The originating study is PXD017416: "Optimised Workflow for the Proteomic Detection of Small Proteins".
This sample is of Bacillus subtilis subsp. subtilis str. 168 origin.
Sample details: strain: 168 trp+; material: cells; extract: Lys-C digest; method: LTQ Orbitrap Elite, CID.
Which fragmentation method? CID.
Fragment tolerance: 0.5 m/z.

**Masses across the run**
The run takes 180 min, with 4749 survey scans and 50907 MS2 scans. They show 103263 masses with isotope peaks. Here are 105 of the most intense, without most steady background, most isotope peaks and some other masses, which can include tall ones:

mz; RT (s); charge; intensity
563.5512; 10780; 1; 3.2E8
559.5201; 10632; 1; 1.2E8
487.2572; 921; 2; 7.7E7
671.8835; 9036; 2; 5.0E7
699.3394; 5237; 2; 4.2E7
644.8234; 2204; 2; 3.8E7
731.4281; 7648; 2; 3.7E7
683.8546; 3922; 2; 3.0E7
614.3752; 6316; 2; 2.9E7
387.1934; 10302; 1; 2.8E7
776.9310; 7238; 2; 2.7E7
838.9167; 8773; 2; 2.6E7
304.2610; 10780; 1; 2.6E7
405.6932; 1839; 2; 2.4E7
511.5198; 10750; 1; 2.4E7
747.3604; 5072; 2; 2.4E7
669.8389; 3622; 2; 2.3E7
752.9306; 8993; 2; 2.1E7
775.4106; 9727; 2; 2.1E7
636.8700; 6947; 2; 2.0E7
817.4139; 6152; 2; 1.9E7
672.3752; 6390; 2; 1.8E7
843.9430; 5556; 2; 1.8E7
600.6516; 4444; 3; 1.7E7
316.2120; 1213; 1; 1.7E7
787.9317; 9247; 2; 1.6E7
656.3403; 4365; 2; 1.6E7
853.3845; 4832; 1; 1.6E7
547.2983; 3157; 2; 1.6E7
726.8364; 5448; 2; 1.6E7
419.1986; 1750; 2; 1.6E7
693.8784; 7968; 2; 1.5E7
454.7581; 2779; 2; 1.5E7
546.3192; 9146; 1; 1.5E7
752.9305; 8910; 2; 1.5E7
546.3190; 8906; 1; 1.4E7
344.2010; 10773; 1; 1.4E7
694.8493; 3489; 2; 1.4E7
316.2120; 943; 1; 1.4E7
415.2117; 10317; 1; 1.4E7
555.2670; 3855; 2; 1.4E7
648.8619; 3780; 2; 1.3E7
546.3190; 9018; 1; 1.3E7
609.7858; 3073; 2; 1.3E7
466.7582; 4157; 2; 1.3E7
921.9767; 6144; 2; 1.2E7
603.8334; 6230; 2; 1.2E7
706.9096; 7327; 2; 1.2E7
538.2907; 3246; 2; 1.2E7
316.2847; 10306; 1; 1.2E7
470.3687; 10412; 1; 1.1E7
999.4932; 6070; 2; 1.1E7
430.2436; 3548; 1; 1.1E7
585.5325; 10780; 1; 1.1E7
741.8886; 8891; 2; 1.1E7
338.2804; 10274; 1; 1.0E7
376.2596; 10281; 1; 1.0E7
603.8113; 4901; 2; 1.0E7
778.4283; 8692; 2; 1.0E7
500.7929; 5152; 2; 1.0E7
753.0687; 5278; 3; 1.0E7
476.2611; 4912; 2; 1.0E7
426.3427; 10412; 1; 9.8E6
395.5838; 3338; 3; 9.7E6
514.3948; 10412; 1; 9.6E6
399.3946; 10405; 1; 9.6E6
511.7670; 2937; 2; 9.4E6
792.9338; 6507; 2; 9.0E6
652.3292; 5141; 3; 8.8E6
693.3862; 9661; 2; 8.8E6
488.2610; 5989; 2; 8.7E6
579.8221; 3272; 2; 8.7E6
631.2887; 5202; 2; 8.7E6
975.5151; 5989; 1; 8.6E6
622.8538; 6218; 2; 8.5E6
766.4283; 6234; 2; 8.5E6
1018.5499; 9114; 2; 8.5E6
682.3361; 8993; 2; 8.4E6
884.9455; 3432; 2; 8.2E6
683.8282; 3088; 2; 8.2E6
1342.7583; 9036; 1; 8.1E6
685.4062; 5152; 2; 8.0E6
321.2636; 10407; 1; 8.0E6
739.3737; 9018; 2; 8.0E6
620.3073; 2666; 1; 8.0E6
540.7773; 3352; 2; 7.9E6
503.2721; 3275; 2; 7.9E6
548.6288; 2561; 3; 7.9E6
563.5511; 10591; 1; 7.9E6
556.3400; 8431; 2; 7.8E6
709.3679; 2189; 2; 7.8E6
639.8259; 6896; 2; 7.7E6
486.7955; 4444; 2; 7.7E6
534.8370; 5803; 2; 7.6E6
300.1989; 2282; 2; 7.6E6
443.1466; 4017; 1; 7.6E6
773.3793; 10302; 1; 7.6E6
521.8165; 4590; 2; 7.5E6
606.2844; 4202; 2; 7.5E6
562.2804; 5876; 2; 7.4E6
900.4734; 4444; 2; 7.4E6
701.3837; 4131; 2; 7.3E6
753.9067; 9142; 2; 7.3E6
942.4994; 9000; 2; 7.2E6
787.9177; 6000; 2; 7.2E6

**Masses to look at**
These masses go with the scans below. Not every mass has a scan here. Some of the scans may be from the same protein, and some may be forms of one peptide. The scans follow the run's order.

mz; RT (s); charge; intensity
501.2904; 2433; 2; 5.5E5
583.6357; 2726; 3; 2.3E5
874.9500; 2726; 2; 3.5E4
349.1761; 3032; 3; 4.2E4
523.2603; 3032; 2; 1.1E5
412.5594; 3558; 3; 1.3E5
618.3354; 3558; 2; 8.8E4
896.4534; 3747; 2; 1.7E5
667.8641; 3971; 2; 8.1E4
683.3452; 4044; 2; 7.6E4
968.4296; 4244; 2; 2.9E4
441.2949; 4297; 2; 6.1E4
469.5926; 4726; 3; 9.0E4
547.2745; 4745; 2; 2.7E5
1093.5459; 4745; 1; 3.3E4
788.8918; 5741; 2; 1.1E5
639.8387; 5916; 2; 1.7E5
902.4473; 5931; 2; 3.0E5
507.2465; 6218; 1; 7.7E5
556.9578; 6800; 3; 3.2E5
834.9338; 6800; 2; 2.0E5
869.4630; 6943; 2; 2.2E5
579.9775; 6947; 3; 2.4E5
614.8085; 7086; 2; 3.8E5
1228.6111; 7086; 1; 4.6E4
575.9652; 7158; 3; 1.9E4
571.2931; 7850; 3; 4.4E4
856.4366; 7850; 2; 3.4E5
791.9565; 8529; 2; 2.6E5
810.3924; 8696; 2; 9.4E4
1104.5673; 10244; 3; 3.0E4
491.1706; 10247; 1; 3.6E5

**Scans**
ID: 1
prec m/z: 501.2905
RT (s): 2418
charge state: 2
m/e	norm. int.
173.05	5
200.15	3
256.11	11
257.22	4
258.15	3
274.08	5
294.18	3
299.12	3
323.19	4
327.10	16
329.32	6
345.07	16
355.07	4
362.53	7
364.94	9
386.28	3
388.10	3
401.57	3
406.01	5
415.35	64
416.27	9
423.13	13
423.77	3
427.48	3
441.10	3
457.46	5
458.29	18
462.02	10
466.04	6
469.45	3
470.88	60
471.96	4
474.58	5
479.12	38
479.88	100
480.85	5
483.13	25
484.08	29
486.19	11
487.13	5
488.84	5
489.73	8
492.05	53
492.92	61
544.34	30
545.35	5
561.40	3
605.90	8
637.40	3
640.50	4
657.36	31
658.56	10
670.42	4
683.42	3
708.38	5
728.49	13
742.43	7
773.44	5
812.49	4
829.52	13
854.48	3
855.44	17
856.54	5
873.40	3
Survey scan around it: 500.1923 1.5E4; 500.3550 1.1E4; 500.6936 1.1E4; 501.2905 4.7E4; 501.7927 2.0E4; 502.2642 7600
Rank 1: (+43.01)-ETAIQRLK 0.85 or other 0.15
From: Glutamate--tRNA ligase (gltX, P22250)
Explained peaks: [(173.05, "b1"), (256.11, "b2-H2O"), (274.08, "b2"), (327.10, "b3-H2O"), (345.07, "b3"), (364.94, "y6^2"), (415.35, "y7^2"), (416.27, "y3"), (458.29, "b4"), (492.05, "prec-H2O^2"), (544.34, "y4"), (545.35, "y4 13C"), (657.36, "y5"), (728.49, "y6"), (742.43, "b6"), (812.49, "y7-NH3"), (829.52, "y7"), (855.44, "b7"), (856.54, "b7 13C")]

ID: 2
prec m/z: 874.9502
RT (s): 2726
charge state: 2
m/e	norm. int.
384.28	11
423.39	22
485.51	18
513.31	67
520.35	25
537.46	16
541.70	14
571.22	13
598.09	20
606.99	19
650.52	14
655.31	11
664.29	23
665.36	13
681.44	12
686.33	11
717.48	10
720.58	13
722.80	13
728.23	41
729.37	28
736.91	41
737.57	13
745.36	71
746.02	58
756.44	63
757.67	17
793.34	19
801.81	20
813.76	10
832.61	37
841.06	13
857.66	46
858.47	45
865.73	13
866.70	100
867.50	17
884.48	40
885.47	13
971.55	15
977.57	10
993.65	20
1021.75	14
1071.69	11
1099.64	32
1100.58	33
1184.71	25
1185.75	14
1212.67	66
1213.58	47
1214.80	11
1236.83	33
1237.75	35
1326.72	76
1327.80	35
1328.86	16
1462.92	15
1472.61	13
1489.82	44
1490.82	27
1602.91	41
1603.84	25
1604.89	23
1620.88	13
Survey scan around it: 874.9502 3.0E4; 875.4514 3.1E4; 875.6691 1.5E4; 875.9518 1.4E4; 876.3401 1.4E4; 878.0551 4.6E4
Rank 1: RNIEGGEQSQLNYLK 0.99
From: Glutamate--tRNA ligase (gltX, P22250)
Explained peaks: [(384.28, "b3"), (423.39, "y3"), (513.31, "b4"), (520.35, "y4-NH3"), (537.46, "y4"), (606.99, "b11^2"), (650.52, "y5"), (745.36, "b13^2"), (756.44, "b7"), (884.48, "b8"), (885.47, "b8 13C"), (971.55, "b9"), (993.65, "y8"), (1099.64, "b10"), (1184.71, "a11"), (1212.67, "b11"), (1213.58, "b11 13C"), (1236.83, "y11"), (1326.72, "b12"), (1327.80, "b12 13C"), (1489.82, "b13"), (1490.82, "b13 13C"), (1602.91, "b14"), (1603.84, "b14 13C")]

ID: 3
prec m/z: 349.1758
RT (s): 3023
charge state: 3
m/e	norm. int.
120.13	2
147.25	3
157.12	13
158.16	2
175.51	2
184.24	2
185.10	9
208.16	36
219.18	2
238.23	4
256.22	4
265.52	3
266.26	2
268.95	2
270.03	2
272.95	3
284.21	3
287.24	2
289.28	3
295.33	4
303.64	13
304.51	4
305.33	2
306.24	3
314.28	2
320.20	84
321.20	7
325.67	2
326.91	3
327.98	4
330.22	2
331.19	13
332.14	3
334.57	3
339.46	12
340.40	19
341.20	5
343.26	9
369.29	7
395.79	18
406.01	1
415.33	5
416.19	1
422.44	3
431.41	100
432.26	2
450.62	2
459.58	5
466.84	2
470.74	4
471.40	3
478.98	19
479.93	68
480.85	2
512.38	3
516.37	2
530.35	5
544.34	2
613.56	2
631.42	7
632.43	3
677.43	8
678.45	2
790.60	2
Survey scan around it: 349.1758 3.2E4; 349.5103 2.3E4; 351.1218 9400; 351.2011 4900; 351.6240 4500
Rank 1: SPALFDMHK 0.99
From: Glutamate--tRNA ligase (gltX, P22250)
Explained peaks: [(120.13, "Imm-F"), (147.25, "y1"), (157.12, "a2"), (185.10, "b2"), (208.16, "y3^2"), (238.23, "b3-H2O"), (256.22, "b3"), (284.21, "y2"), (320.20, "y8^3"), (339.46, "y5^2"), (343.26, "prec-H2O^3"), (369.29, "b4"), (395.79, "y6^2"), (415.33, "y3"), (416.19, "y3 13C"), (431.41, "y7^2"), (479.93, "y8^2"), (512.38, "y4-H2O"), (516.37, "b5"), (530.35, "y4"), (631.42, "b6"), (632.43, "b6 13C"), (677.43, "y5"), (678.45, "y5 13C"), (790.60, "y6")]

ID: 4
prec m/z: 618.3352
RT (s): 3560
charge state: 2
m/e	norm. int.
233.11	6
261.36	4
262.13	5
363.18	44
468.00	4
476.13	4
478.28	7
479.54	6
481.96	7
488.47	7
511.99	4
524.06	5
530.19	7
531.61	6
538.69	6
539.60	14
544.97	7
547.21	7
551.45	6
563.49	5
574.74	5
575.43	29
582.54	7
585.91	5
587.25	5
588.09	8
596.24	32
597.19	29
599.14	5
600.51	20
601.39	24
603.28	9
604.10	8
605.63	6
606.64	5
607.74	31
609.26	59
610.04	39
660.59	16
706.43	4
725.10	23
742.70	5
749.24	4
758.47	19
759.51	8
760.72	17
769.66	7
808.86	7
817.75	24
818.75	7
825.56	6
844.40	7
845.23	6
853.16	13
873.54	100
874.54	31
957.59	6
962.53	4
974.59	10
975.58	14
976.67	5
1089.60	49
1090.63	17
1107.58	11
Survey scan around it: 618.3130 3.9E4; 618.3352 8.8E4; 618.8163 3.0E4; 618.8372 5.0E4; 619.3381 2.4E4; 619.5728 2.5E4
Rank 1: FIIRVEDTDK 0.99
From: Glutamate--tRNA ligase (gltX, P22250)
Explained peaks: [(262.13, "y2"), (363.18, "y3"), (478.28, "y4"), (544.97, "y9^2"), (609.26, "prec-H2O^2"), (706.43, "y6"), (758.47, "b6"), (759.51, "b6 13C"), (844.40, "y7-H2O"), (873.54, "b7"), (874.54, "b7 13C"), (974.59, "b8"), (975.58, "y8"), (976.67, "y8 13C"), (1089.60, "b9"), (1090.63, "b9 13C")]

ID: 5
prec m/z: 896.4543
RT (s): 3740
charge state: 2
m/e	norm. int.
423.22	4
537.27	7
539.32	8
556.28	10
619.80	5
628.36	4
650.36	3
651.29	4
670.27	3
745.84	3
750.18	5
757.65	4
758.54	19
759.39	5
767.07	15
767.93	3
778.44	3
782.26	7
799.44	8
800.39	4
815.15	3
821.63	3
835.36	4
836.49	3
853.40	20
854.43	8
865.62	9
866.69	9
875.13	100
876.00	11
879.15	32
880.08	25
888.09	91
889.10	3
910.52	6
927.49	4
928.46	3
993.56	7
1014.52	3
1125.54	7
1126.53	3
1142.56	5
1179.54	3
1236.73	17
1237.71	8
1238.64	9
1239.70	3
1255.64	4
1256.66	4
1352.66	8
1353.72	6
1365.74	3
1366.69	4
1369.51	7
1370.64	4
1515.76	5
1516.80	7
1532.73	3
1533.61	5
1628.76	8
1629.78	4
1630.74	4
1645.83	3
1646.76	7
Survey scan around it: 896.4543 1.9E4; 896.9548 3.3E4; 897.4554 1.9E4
Relative to scan 2, this peptide measures about 43.01 Da heavier. The peaks in common include that scan's y3, y4, y5, y8 and y11. Shifted by that mass: scan 2's b4 to 556.28, b7 to 799.44, b8 to 927.49, b9 to 1014.52, b10 to 1142.56.
Rank 1: (+43.01)-RNIEGGEQSQLNYLK 0.80 or other 0.20
From: Glutamate--tRNA ligase (gltX, P22250), if the peptide is right
Explained peaks: [(423.22, "y3"), (537.27, "y4"), (539.32, "b4-NH3"), (556.28, "b4"), (650.36, "y5"), (670.27, "b6"), (767.07, "b13^2"), (778.44, "y6"), (782.26, "b7-NH3"), (799.44, "b7"), (800.39, "b7 13C"), (865.62, "y7"), (910.52, "b8-NH3"), (927.49, "b8"), (993.56, "y8"), (1014.52, "b9"), (1125.54, "b10-NH3"), (1126.53, "b10-NH3 13C"), (1142.56, "b10"), (1179.54, "y10"), (1236.73, "y11"), (1238.64, "b11-NH3"), (1239.70, "b11-NH3 13C"), (1255.64, "b11"), (1352.66, "b12-NH3"), (1353.72, "b12-NH3 13C"), (1365.74, "y12"), (1369.51, "b12"), (1370.64, "b12 13C"), (1515.76, "b13-NH3"), (1532.73, "b13"), (1628.76, "b14-NH3"), (1629.78, "b14-NH3 13C"), (1645.83, "b14")]

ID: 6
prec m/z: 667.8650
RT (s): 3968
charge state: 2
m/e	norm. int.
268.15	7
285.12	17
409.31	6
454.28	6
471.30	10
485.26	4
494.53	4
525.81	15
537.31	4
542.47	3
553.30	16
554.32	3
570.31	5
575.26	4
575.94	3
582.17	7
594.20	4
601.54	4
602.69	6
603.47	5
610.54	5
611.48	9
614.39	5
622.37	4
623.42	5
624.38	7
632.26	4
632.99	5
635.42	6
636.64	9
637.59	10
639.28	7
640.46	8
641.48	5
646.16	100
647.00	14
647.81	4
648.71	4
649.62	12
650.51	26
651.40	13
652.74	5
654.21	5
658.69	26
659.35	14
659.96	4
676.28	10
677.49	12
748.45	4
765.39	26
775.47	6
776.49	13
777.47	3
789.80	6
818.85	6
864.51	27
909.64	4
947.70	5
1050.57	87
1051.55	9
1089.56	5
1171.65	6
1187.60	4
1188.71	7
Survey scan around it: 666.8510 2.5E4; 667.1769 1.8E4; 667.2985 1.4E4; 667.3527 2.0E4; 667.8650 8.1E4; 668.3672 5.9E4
Rank 1: LK(+43.01)WVNNQYVK 0.80 or (+43.01)-LKWVNNQYVK 0.10
Localization is not certain.
From: Glutamate--tRNA ligase (gltX, P22250)
Explained peaks (first sequence): [(268.15, "b2-NH3"), (285.12, "b2"), (409.31, "y3"), (454.28, "b3-NH3"), (471.30, "b3"), (525.81, "y8^2"), (537.31, "y4"), (542.47, "a4"), (553.30, "b4-NH3"), (554.32, "b4-NH3 13C"), (570.31, "b4"), (611.48, "y9^2"), (651.40, "y5"), (658.69, "prec-H2O^2"), (748.45, "y6-NH3"), (765.39, "y6"), (864.51, "y7"), (1050.57, "y8"), (1051.55, "y8 13C"), (1089.56, "b8"), (1171.65, "b9-NH3"), (1188.71, "b9")]

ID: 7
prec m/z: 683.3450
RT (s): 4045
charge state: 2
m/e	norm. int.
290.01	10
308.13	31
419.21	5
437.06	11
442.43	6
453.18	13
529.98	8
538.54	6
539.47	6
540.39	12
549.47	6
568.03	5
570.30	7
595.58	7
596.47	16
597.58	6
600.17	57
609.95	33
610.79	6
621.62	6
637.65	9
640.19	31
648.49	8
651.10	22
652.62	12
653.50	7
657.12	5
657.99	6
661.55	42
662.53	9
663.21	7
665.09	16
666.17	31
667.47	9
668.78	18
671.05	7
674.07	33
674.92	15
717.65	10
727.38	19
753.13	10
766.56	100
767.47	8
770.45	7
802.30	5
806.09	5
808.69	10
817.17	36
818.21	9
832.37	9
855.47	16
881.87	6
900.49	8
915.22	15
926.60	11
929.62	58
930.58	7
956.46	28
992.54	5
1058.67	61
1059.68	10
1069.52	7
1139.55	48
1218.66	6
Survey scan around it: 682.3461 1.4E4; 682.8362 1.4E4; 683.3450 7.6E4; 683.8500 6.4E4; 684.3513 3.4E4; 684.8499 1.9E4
Rank 1: LIGGVRAVYEC(+57.02)E 0.99
From: UPF0340 protein YwlG (ywlG, P39157)
Explained peaks: [(308.13, "y2"), (419.21, "y3-H2O"), (437.06, "y3"), (570.30, "y10^2"), (596.47, "b6"), (597.58, "b6 13C"), (600.17, "y4"), (609.95, "b11^2"), (667.47, "b7"), (674.07, "prec-H2O^2"), (766.56, "b8"), (767.47, "b8 13C"), (770.45, "y6"), (926.60, "y7"), (929.62, "b9"), (930.58, "b9 13C"), (1058.67, "b10"), (1059.68, "b10 13C"), (1139.55, "y10"), (1218.66, "b11")]

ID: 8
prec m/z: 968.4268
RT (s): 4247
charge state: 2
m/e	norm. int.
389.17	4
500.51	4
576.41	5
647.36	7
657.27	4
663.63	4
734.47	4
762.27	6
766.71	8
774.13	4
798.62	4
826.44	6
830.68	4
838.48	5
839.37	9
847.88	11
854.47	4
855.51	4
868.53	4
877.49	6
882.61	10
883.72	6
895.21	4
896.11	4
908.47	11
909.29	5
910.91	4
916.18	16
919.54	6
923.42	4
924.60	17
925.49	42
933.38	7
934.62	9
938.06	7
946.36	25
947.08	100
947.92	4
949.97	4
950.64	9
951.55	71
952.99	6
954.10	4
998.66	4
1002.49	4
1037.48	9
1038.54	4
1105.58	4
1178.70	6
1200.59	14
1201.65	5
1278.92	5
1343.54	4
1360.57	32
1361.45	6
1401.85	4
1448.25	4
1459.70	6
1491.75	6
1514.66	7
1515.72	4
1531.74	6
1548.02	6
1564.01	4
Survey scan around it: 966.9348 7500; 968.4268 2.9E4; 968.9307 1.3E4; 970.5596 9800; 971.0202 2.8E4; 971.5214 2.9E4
Rank 1: not identified

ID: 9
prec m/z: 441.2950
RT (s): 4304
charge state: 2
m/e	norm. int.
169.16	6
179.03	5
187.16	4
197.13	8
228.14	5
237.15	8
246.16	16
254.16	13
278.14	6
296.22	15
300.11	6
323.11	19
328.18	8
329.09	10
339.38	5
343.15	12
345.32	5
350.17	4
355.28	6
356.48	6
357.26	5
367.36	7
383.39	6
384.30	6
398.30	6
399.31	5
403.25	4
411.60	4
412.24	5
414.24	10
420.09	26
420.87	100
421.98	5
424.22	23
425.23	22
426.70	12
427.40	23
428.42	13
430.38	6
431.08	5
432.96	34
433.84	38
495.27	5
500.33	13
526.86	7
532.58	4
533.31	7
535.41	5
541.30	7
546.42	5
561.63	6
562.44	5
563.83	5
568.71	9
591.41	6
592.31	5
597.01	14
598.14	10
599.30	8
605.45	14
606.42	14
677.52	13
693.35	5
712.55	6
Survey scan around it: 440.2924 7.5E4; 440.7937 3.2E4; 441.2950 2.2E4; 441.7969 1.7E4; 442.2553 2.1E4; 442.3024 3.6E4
Rank 1: not identified

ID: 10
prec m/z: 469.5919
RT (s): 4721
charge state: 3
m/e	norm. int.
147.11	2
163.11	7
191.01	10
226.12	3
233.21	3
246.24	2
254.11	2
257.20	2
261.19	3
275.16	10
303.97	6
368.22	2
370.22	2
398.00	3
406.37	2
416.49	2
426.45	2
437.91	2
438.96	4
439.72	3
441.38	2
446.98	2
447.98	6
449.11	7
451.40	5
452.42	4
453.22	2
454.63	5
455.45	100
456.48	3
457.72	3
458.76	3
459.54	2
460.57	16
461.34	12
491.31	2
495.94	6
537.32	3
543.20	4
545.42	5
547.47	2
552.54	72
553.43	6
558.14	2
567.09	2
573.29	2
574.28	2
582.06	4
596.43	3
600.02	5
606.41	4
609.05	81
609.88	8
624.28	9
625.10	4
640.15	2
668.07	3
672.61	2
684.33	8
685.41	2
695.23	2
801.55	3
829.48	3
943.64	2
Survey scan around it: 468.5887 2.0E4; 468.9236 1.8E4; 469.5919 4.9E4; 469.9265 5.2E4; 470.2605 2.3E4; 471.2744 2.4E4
Rank 1: (+43.01)-FIIRVEDTDKK 0.85 or other 0.15
From: Glutamate--tRNA ligase (gltX, P22250)
Explained peaks: [(163.11, "a1"), (191.01, "b1"), (275.16, "y2"), (458.76, "b7^2"), (495.94, "y8^2"), (552.54, "y9^2"), (606.41, "y5"), (609.05, "y10^2"), (801.55, "b6")]

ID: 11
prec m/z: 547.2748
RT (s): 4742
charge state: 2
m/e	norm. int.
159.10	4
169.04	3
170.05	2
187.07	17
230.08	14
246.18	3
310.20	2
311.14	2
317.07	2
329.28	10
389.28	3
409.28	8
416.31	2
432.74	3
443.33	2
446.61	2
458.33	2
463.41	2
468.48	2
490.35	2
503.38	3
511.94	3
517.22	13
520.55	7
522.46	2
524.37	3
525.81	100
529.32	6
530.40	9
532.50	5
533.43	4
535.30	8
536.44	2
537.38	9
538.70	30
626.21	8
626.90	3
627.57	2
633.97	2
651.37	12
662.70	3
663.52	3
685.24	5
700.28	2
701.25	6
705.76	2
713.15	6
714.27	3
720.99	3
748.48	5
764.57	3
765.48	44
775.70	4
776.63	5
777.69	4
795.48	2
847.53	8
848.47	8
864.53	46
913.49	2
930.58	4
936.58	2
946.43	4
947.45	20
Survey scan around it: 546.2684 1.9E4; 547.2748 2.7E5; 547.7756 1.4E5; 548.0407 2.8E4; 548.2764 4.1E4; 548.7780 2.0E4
Rank 1: (+43.01)-WVNNQYVK 0.90
From: Glutamate--tRNA ligase (gltX, P22250)
Explained peaks: [(159.10, "Imm-W"), (230.08, "b1"), (246.18, "y2"), (329.28, "b2"), (409.28, "y3"), (432.74, "y7^2"), (443.33, "b3"), (529.32, "a4"), (537.38, "y4"), (538.70, "prec-H2O^2"), (651.37, "y5"), (748.48, "y6-NH3"), (765.48, "y6"), (847.53, "y7-NH3"), (864.53, "y7"), (947.45, "b7")]

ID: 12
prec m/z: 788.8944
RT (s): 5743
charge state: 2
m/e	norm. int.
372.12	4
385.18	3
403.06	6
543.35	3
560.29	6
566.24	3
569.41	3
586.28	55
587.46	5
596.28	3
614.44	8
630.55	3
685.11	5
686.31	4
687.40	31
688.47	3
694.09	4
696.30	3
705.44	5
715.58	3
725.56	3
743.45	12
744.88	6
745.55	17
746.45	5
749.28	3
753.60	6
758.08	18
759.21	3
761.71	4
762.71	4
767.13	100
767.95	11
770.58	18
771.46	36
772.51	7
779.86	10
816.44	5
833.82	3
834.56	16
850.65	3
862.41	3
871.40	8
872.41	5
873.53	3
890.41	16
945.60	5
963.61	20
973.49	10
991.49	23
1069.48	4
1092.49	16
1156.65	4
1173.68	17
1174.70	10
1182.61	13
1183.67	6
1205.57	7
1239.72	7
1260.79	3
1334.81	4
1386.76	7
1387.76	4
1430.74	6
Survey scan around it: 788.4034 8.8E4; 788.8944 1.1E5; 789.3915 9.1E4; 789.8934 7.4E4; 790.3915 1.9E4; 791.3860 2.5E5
Rank 1: LEELEEFTPDNIK 0.99
From: Glutamate--tRNA ligase (gltX, P22250)
Explained peaks: [(372.12, "b3"), (569.41, "y5-NH3"), (586.28, "y5"), (587.46, "y5 13C"), (596.28, "b5-H2O"), (614.44, "b5"), (687.40, "y6"), (688.47, "y6 13C"), (743.45, "b6"), (779.86, "prec-H2O^2"), (816.44, "y7-H2O"), (834.56, "y7"), (862.41, "a7"), (890.41, "b7"), (945.60, "y8-H2O"), (963.61, "y8"), (973.49, "b8-H2O"), (991.49, "b8"), (1092.49, "y9"), (1205.57, "y10"), (1334.81, "y11"), (1430.74, "b12")]

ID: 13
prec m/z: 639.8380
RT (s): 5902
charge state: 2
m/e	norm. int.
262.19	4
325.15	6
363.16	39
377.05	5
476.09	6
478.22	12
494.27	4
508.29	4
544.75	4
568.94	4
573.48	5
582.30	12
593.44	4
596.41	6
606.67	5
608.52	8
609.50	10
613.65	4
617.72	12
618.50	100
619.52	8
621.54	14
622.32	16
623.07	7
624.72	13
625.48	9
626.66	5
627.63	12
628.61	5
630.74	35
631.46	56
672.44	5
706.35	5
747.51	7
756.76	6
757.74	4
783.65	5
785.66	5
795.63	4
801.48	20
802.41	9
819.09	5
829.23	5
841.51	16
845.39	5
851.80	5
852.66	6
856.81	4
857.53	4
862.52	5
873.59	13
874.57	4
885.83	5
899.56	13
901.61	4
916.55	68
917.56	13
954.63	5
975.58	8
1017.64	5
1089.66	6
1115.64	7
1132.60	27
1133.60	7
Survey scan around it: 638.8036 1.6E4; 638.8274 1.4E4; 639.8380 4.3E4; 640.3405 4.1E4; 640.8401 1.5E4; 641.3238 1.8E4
Compared with scan 4, the neutral mass is about 43.01 Da heavier. The peaks in common include that scan's y2, y3, y4, y6 and y8. Shifted by that mass: scan 4's b6 to 801.48, b7 to 916.55, b8 to 1017.64, b9 to 1132.60.
Rank 1: (+43.01)-FIIRVEDTDK 0.85 or other 0.15
From: Glutamate--tRNA ligase (gltX, P22250)
Explained peaks: [(262.19, "y2"), (363.16, "y3"), (478.22, "y4"), (573.48, "b4"), (630.74, "prec-H2O^2"), (672.44, "b5"), (706.35, "y6"), (801.48, "b6"), (802.41, "b6 13C"), (845.39, "y7-NH3"), (862.52, "y7"), (899.56, "b7-NH3"), (916.55, "b7"), (917.56, "b7 13C"), (975.58, "y8"), (1017.64, "b8"), (1115.64, "b9-NH3"), (1132.60, "b9"), (1133.60, "b9 13C")]

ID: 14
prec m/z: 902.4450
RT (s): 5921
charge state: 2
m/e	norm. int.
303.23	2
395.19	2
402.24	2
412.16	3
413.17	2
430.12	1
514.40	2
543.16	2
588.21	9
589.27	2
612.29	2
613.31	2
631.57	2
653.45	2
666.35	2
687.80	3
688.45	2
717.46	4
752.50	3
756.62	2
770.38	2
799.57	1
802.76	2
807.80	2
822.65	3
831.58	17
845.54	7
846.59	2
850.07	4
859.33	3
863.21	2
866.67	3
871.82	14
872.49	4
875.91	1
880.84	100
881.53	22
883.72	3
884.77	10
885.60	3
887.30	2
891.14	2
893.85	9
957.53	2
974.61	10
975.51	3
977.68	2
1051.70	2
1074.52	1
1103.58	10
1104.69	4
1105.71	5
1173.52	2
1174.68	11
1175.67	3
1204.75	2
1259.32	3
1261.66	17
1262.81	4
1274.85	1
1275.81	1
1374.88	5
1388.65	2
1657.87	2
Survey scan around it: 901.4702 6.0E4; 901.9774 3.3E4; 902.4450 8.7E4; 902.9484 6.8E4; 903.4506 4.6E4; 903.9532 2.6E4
Rank 1: (+43.01)-VGTELSAEEQEWVRK 0.85 or other 0.15
From: Glutamate--tRNA ligase (gltX, P22250)
Explained peaks: [(303.23, "y2"), (412.16, "b4-H2O"), (631.57, "y10^2"), (717.46, "y5"), (752.50, "y12^2"), (822.65, "y14-H2O^2"), (831.58, "y14^2"), (845.54, "y6"), (846.59, "y6 13C"), (974.61, "y7"), (975.51, "y7 13C"), (1103.58, "y8"), (1104.69, "y8 13C"), (1174.68, "y9"), (1175.67, "y9 13C"), (1261.66, "y10"), (1262.81, "y10 13C"), (1374.88, "y11"), (1657.87, "b14")]

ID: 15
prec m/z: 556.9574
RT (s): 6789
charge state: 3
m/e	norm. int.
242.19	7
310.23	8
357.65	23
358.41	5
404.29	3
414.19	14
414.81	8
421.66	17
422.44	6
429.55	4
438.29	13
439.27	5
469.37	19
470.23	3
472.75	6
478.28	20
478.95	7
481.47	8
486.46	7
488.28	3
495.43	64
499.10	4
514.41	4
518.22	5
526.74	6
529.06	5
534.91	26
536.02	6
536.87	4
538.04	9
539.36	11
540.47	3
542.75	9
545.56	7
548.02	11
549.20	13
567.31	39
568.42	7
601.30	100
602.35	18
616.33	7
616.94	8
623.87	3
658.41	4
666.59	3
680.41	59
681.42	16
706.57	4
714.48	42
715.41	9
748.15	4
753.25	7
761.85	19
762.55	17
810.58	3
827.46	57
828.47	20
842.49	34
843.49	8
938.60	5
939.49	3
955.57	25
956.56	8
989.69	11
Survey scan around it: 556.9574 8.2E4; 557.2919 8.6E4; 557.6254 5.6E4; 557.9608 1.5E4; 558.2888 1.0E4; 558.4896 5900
Rank 1: RDESIIQFIEQYK 0.99
From: Glutamate--tRNA ligase (gltX, P22250)
Explained peaks: [(310.23, "y2"), (357.65, "b6^2"), (414.19, "y6^2"), (421.66, "b7^2"), (438.29, "y3"), (439.27, "y3 13C"), (469.37, "y7-H2O^2"), (478.28, "y7^2"), (488.28, "b4"), (495.43, "b8^2"), (534.91, "y8^2"), (542.75, "b9-H2O^2"), (567.31, "y4"), (568.42, "y4 13C"), (601.30, "b5"), (602.35, "b5 13C"), (616.33, "b10^2"), (680.41, "y5"), (681.42, "y5 13C"), (714.48, "b6"), (715.41, "b6 13C"), (761.85, "b12^2"), (827.46, "y6"), (828.47, "y6 13C"), (842.49, "b7"), (843.49, "b7 13C"), (955.57, "y7"), (956.56, "y7 13C"), (989.69, "b8")]

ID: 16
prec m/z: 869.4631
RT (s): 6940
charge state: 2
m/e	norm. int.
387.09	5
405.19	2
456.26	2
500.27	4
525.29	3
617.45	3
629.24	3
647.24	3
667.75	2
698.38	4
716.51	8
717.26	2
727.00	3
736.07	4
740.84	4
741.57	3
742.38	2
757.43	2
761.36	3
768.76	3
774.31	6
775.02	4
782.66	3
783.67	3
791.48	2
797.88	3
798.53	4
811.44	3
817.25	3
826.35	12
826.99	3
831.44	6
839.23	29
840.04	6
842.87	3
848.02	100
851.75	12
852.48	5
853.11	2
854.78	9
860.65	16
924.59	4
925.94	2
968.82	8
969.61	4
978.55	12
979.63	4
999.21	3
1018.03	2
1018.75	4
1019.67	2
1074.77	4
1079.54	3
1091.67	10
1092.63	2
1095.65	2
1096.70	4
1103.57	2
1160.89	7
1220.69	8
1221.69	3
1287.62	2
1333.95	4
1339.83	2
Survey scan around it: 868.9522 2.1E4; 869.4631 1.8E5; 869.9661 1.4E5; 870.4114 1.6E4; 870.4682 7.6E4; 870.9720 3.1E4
Rank 1: EQFIEIFDVNRLSK 0.99
From: Glutamate--tRNA ligase (gltX, P22250)
Explained peaks: [(405.19, "b3"), (500.27, "b4-H2O"), (617.45, "y5"), (629.24, "b5-H2O"), (698.38, "y6-H2O"), (716.51, "y6"), (831.44, "y7"), (860.65, "prec-H2O^2"), (978.55, "y8"), (979.63, "y8 13C"), (1091.67, "y9"), (1092.63, "y9 13C"), (1103.57, "b9-H2O"), (1220.69, "y10"), (1221.69, "y10 13C")]

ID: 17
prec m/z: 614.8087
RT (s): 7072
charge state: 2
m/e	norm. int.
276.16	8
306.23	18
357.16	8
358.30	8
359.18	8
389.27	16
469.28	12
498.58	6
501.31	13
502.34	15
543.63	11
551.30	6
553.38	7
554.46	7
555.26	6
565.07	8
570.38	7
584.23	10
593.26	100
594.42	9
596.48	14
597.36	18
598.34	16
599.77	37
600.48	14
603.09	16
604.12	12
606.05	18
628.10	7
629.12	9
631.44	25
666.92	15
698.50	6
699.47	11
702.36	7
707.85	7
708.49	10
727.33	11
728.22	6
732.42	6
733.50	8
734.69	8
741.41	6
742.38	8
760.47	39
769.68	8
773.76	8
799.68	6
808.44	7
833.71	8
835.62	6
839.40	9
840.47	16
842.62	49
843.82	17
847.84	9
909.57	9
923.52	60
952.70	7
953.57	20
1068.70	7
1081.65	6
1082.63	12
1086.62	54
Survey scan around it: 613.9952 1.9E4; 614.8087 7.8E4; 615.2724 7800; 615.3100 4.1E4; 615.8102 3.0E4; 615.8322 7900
Rank 1: (+43.01)-VYYEELLEK 0.90
From: Glutamate--tRNA ligase (gltX, P22250)
Explained peaks: [(276.16, "y2"), (306.23, "b2"), (389.27, "y3"), (469.28, "b3"), (502.34, "y4"), (570.38, "a4"), (606.05, "prec-H2O^2"), (631.44, "y5"), (727.33, "b5"), (728.22, "b5 13C"), (742.38, "y6-H2O"), (760.47, "y6"), (840.47, "b6"), (923.52, "y7"), (953.57, "b7"), (1068.70, "y8-H2O"), (1082.63, "b8"), (1086.62, "y8")]

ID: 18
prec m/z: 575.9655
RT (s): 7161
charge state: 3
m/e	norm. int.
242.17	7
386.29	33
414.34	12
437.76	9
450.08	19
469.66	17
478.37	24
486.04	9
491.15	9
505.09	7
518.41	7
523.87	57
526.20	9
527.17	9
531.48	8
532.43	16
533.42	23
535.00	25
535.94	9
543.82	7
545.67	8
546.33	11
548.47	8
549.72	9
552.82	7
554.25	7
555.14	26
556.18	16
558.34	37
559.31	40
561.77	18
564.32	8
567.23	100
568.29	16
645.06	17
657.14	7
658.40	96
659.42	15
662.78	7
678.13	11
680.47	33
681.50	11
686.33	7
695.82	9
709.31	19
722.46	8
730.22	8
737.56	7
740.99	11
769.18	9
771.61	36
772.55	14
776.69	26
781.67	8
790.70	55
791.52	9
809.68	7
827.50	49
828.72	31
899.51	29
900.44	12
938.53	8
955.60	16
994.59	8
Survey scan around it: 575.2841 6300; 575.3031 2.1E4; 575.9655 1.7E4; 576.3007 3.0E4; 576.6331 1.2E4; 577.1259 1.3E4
Against scan 15, this peptide measures about 57.02 Da heavier. The peaks in common include that scan's y4, y5, y6, y6^2, y7, y7^2 and y8^2. Shifted by that mass, divided by the ion's charge: scan 15's b5 to 658.40, b6 to 771.61, b6^2 to 386.29, b7 to 899.51, b8^2 to 523.87.
Rank 1: (+57.02)-RDESIIQFIEQYK 0.70 or other 0.30
From: Glutamate--tRNA ligase (gltX, P22250), if the peptide is right
Explained peaks: [(386.29, "b6^2"), (414.34, "y6^2"), (478.37, "y7^2"), (523.87, "b8^2"), (535.00, "y8^2"), (567.23, "y4"), (568.29, "y4 13C"), (645.06, "b10^2"), (658.40, "b5"), (659.42, "b5 13C"), (680.47, "y5"), (681.50, "y5 13C"), (771.61, "b6"), (772.55, "b6 13C"), (781.67, "b12-H2O^2"), (790.70, "b12^2"), (827.50, "y6"), (899.51, "b7"), (900.44, "b7 13C"), (938.53, "y7-NH3"), (955.60, "y7")]

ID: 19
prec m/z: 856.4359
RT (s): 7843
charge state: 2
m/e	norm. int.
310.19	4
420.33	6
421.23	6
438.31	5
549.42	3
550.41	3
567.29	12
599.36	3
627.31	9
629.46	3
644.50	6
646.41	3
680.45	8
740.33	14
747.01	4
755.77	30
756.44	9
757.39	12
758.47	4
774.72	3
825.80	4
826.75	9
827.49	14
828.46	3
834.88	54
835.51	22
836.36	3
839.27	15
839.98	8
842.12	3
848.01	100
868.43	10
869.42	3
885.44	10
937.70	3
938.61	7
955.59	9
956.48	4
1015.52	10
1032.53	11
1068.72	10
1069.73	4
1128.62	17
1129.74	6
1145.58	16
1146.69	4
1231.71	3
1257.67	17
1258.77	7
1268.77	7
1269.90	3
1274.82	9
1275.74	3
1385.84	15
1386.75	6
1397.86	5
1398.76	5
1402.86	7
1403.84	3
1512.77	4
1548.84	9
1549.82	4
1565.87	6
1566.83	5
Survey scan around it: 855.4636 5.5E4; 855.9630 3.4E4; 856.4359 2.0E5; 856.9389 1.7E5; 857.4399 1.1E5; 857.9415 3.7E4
Compared with scan 15, this peptide measures about 43.01 Da heavier. Recurring here: scan 15's y2, y3, y4, y5, y6 and y7. Moved by the same mass: scan 15's b6 to 757.39, b7 to 885.44, b8 to 1032.53.
Rank 1: (+43.01)-RDESIIQFIEQYK 0.85 or other 0.15
From: Glutamate--tRNA ligase (gltX, P22250)
Explained peaks: [(310.19, "y2"), (420.33, "y3-H2O"), (438.31, "y3"), (567.29, "y4"), (627.31, "b5-NH3"), (680.45, "y5"), (740.33, "b6-NH3"), (757.39, "b6"), (758.47, "b6 13C"), (827.49, "y6"), (828.46, "y6 13C"), (868.43, "b7-NH3"), (869.42, "b7-NH3 13C"), (885.44, "b7"), (955.59, "y7"), (956.48, "y7 13C"), (1015.52, "b8-NH3"), (1032.53, "b8"), (1068.72, "y8"), (1069.73, "y8 13C"), (1128.62, "b9-NH3"), (1129.74, "b9-NH3 13C"), (1145.58, "b9"), (1146.69, "b9 13C"), (1257.67, "b10-NH3"), (1258.77, "b10-NH3 13C"), (1268.77, "y10"), (1269.90, "y10 13C"), (1274.82, "b10"), (1275.74, "b10 13C"), (1385.84, "b11-NH3"), (1386.75, "b11-NH3 13C"), (1397.86, "y11"), (1398.76, "y11 13C"), (1402.86, "b11"), (1403.84, "b11 13C"), (1512.77, "y12"), (1548.84, "b12-NH3"), (1549.82, "b12-NH3 13C"), (1565.87, "b12"), (1566.83, "b12 13C")]

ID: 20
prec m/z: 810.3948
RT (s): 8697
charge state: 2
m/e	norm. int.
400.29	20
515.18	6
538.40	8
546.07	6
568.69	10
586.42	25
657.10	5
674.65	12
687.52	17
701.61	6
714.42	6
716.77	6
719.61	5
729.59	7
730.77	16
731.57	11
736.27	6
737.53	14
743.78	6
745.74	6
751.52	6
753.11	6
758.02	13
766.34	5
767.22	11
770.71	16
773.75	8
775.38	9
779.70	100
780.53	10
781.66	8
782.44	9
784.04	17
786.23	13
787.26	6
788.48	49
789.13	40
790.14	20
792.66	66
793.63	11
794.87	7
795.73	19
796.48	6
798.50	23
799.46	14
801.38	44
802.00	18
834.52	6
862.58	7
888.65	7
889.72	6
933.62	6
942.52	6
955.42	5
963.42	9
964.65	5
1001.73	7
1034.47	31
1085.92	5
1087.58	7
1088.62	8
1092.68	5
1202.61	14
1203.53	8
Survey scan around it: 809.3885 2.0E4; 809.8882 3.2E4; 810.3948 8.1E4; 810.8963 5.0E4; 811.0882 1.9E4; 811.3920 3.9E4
Rank 1: (+43.01)-LEELEEFTPDNIK 0.35 or other 0.65
From: Glutamate--tRNA ligase (gltX, P22250), if the peptide is right
Explained peaks: [(586.42, "y5"), (687.52, "y6"), (786.23, "b6"), (787.26, "b6 13C"), (801.38, "prec-H2O^2"), (834.52, "y7"), (933.62, "b7"), (963.42, "y8"), (1034.47, "b8"), (1092.68, "y9")]

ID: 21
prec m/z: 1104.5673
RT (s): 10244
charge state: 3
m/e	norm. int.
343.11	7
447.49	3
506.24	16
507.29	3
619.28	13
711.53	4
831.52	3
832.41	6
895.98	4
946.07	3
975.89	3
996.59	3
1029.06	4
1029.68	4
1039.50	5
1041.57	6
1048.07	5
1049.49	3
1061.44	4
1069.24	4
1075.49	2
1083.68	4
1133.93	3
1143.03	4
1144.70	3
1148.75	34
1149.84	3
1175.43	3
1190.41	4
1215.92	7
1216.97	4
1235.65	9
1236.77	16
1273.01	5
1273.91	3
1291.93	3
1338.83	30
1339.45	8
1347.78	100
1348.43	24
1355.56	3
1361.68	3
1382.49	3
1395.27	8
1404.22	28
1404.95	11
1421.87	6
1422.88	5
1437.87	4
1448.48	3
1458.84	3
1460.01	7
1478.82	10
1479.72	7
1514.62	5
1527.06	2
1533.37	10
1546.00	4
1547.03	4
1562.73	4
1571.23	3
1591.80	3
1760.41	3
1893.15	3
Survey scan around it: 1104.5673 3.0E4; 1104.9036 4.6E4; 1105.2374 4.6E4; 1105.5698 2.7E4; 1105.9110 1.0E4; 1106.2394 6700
Rank 1: (+43.01)-ELGYLPEALFNFIGLLGWSPVGEEELFTK 0.40 or other 0.60
From: Glutamate--tRNA ligase (gltX, P22250), if the peptide is right
Explained peaks: [(343.11, "b3"), (506.24, "b4"), (507.29, "b4 13C"), (619.28, "b5"), (711.53, "y12^2"), (946.07, "b17^2"), (1029.68, "b9"), (1148.75, "y10"), (1149.84, "y10 13C"), (1235.65, "y11"), (1404.22, "y25^2"), (1421.87, "y12"), (1422.88, "y12 13C"), (1437.87, "b12"), (1478.82, "y13"), (1479.72, "y13 13C"), (1591.80, "y14")]

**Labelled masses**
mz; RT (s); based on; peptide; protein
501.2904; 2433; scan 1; (+43.01)-ETAIQRLK; gltX
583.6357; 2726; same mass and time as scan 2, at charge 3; RNIEGGEQSQLNYLK; gltX
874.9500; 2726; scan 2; RNIEGGEQSQLNYLK; gltX
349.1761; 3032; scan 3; SPALFDMHK; gltX
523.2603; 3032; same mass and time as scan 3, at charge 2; SPALFDMHK; gltX
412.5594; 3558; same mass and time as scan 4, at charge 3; FIIRVEDTDK; gltX
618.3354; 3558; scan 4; FIIRVEDTDK; gltX
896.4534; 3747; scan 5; (+43.01)-RNIEGGEQSQLNYLK (uncertain); gltX, if the peptide is right
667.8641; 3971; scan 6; LK(+43.01)WVNNQYVK (site uncertain); gltX
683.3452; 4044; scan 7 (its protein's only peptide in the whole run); LIGGVRAVYEC(+57.02)E; ywlG (rests on one peptide)
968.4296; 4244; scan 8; no label; -
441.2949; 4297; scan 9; no label; -
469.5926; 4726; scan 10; (+43.01)-FIIRVEDTDKK; gltX
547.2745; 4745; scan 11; (+43.01)-WVNNQYVK; gltX
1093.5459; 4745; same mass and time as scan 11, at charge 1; (+43.01)-WVNNQYVK; gltX
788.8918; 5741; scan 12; LEELEEFTPDNIK; gltX
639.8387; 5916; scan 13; (+43.01)-FIIRVEDTDK; gltX
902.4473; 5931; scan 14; (+43.01)-VGTELSAEEQEWVRK; gltX
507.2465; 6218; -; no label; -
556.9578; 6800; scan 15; RDESIIQFIEQYK; gltX
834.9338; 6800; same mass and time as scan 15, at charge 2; RDESIIQFIEQYK; gltX
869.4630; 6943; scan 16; EQFIEIFDVNRLSK; gltX
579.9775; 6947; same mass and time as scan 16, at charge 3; EQFIEIFDVNRLSK; gltX
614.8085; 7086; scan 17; (+43.01)-VYYEELLEK; gltX
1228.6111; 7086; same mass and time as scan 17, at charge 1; (+43.01)-VYYEELLEK; gltX
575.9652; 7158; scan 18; (+57.02)-RDESIIQFIEQYK (uncertain); gltX, if the peptide is right
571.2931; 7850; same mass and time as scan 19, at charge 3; (+43.01)-RDESIIQFIEQYK; gltX
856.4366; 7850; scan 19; (+43.01)-RDESIIQFIEQYK; gltX
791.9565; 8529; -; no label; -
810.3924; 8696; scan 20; (+43.01)-LEELEEFTPDNIK (only a guess); gltX, if the peptide is right
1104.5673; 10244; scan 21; (+43.01)-ELGYLPEALFNFIGLLGWSPVGEEELFTK (only a guess); gltX, if the peptide is right
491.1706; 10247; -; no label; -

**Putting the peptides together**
- Scans 1, 2, 3, 4, 6, 10, 11, 12, 13, 14, 15, 16, 17 and 19: 12 peptides of Glutamate--tRNA ligase (gltX, P22250). These scans cover residues 39-64, 94-102, 256-268, 298-330, 351-365, 418-430 and 474-481 of its 483 residues. Scans 5, 18, 20 and 21 may belong here too.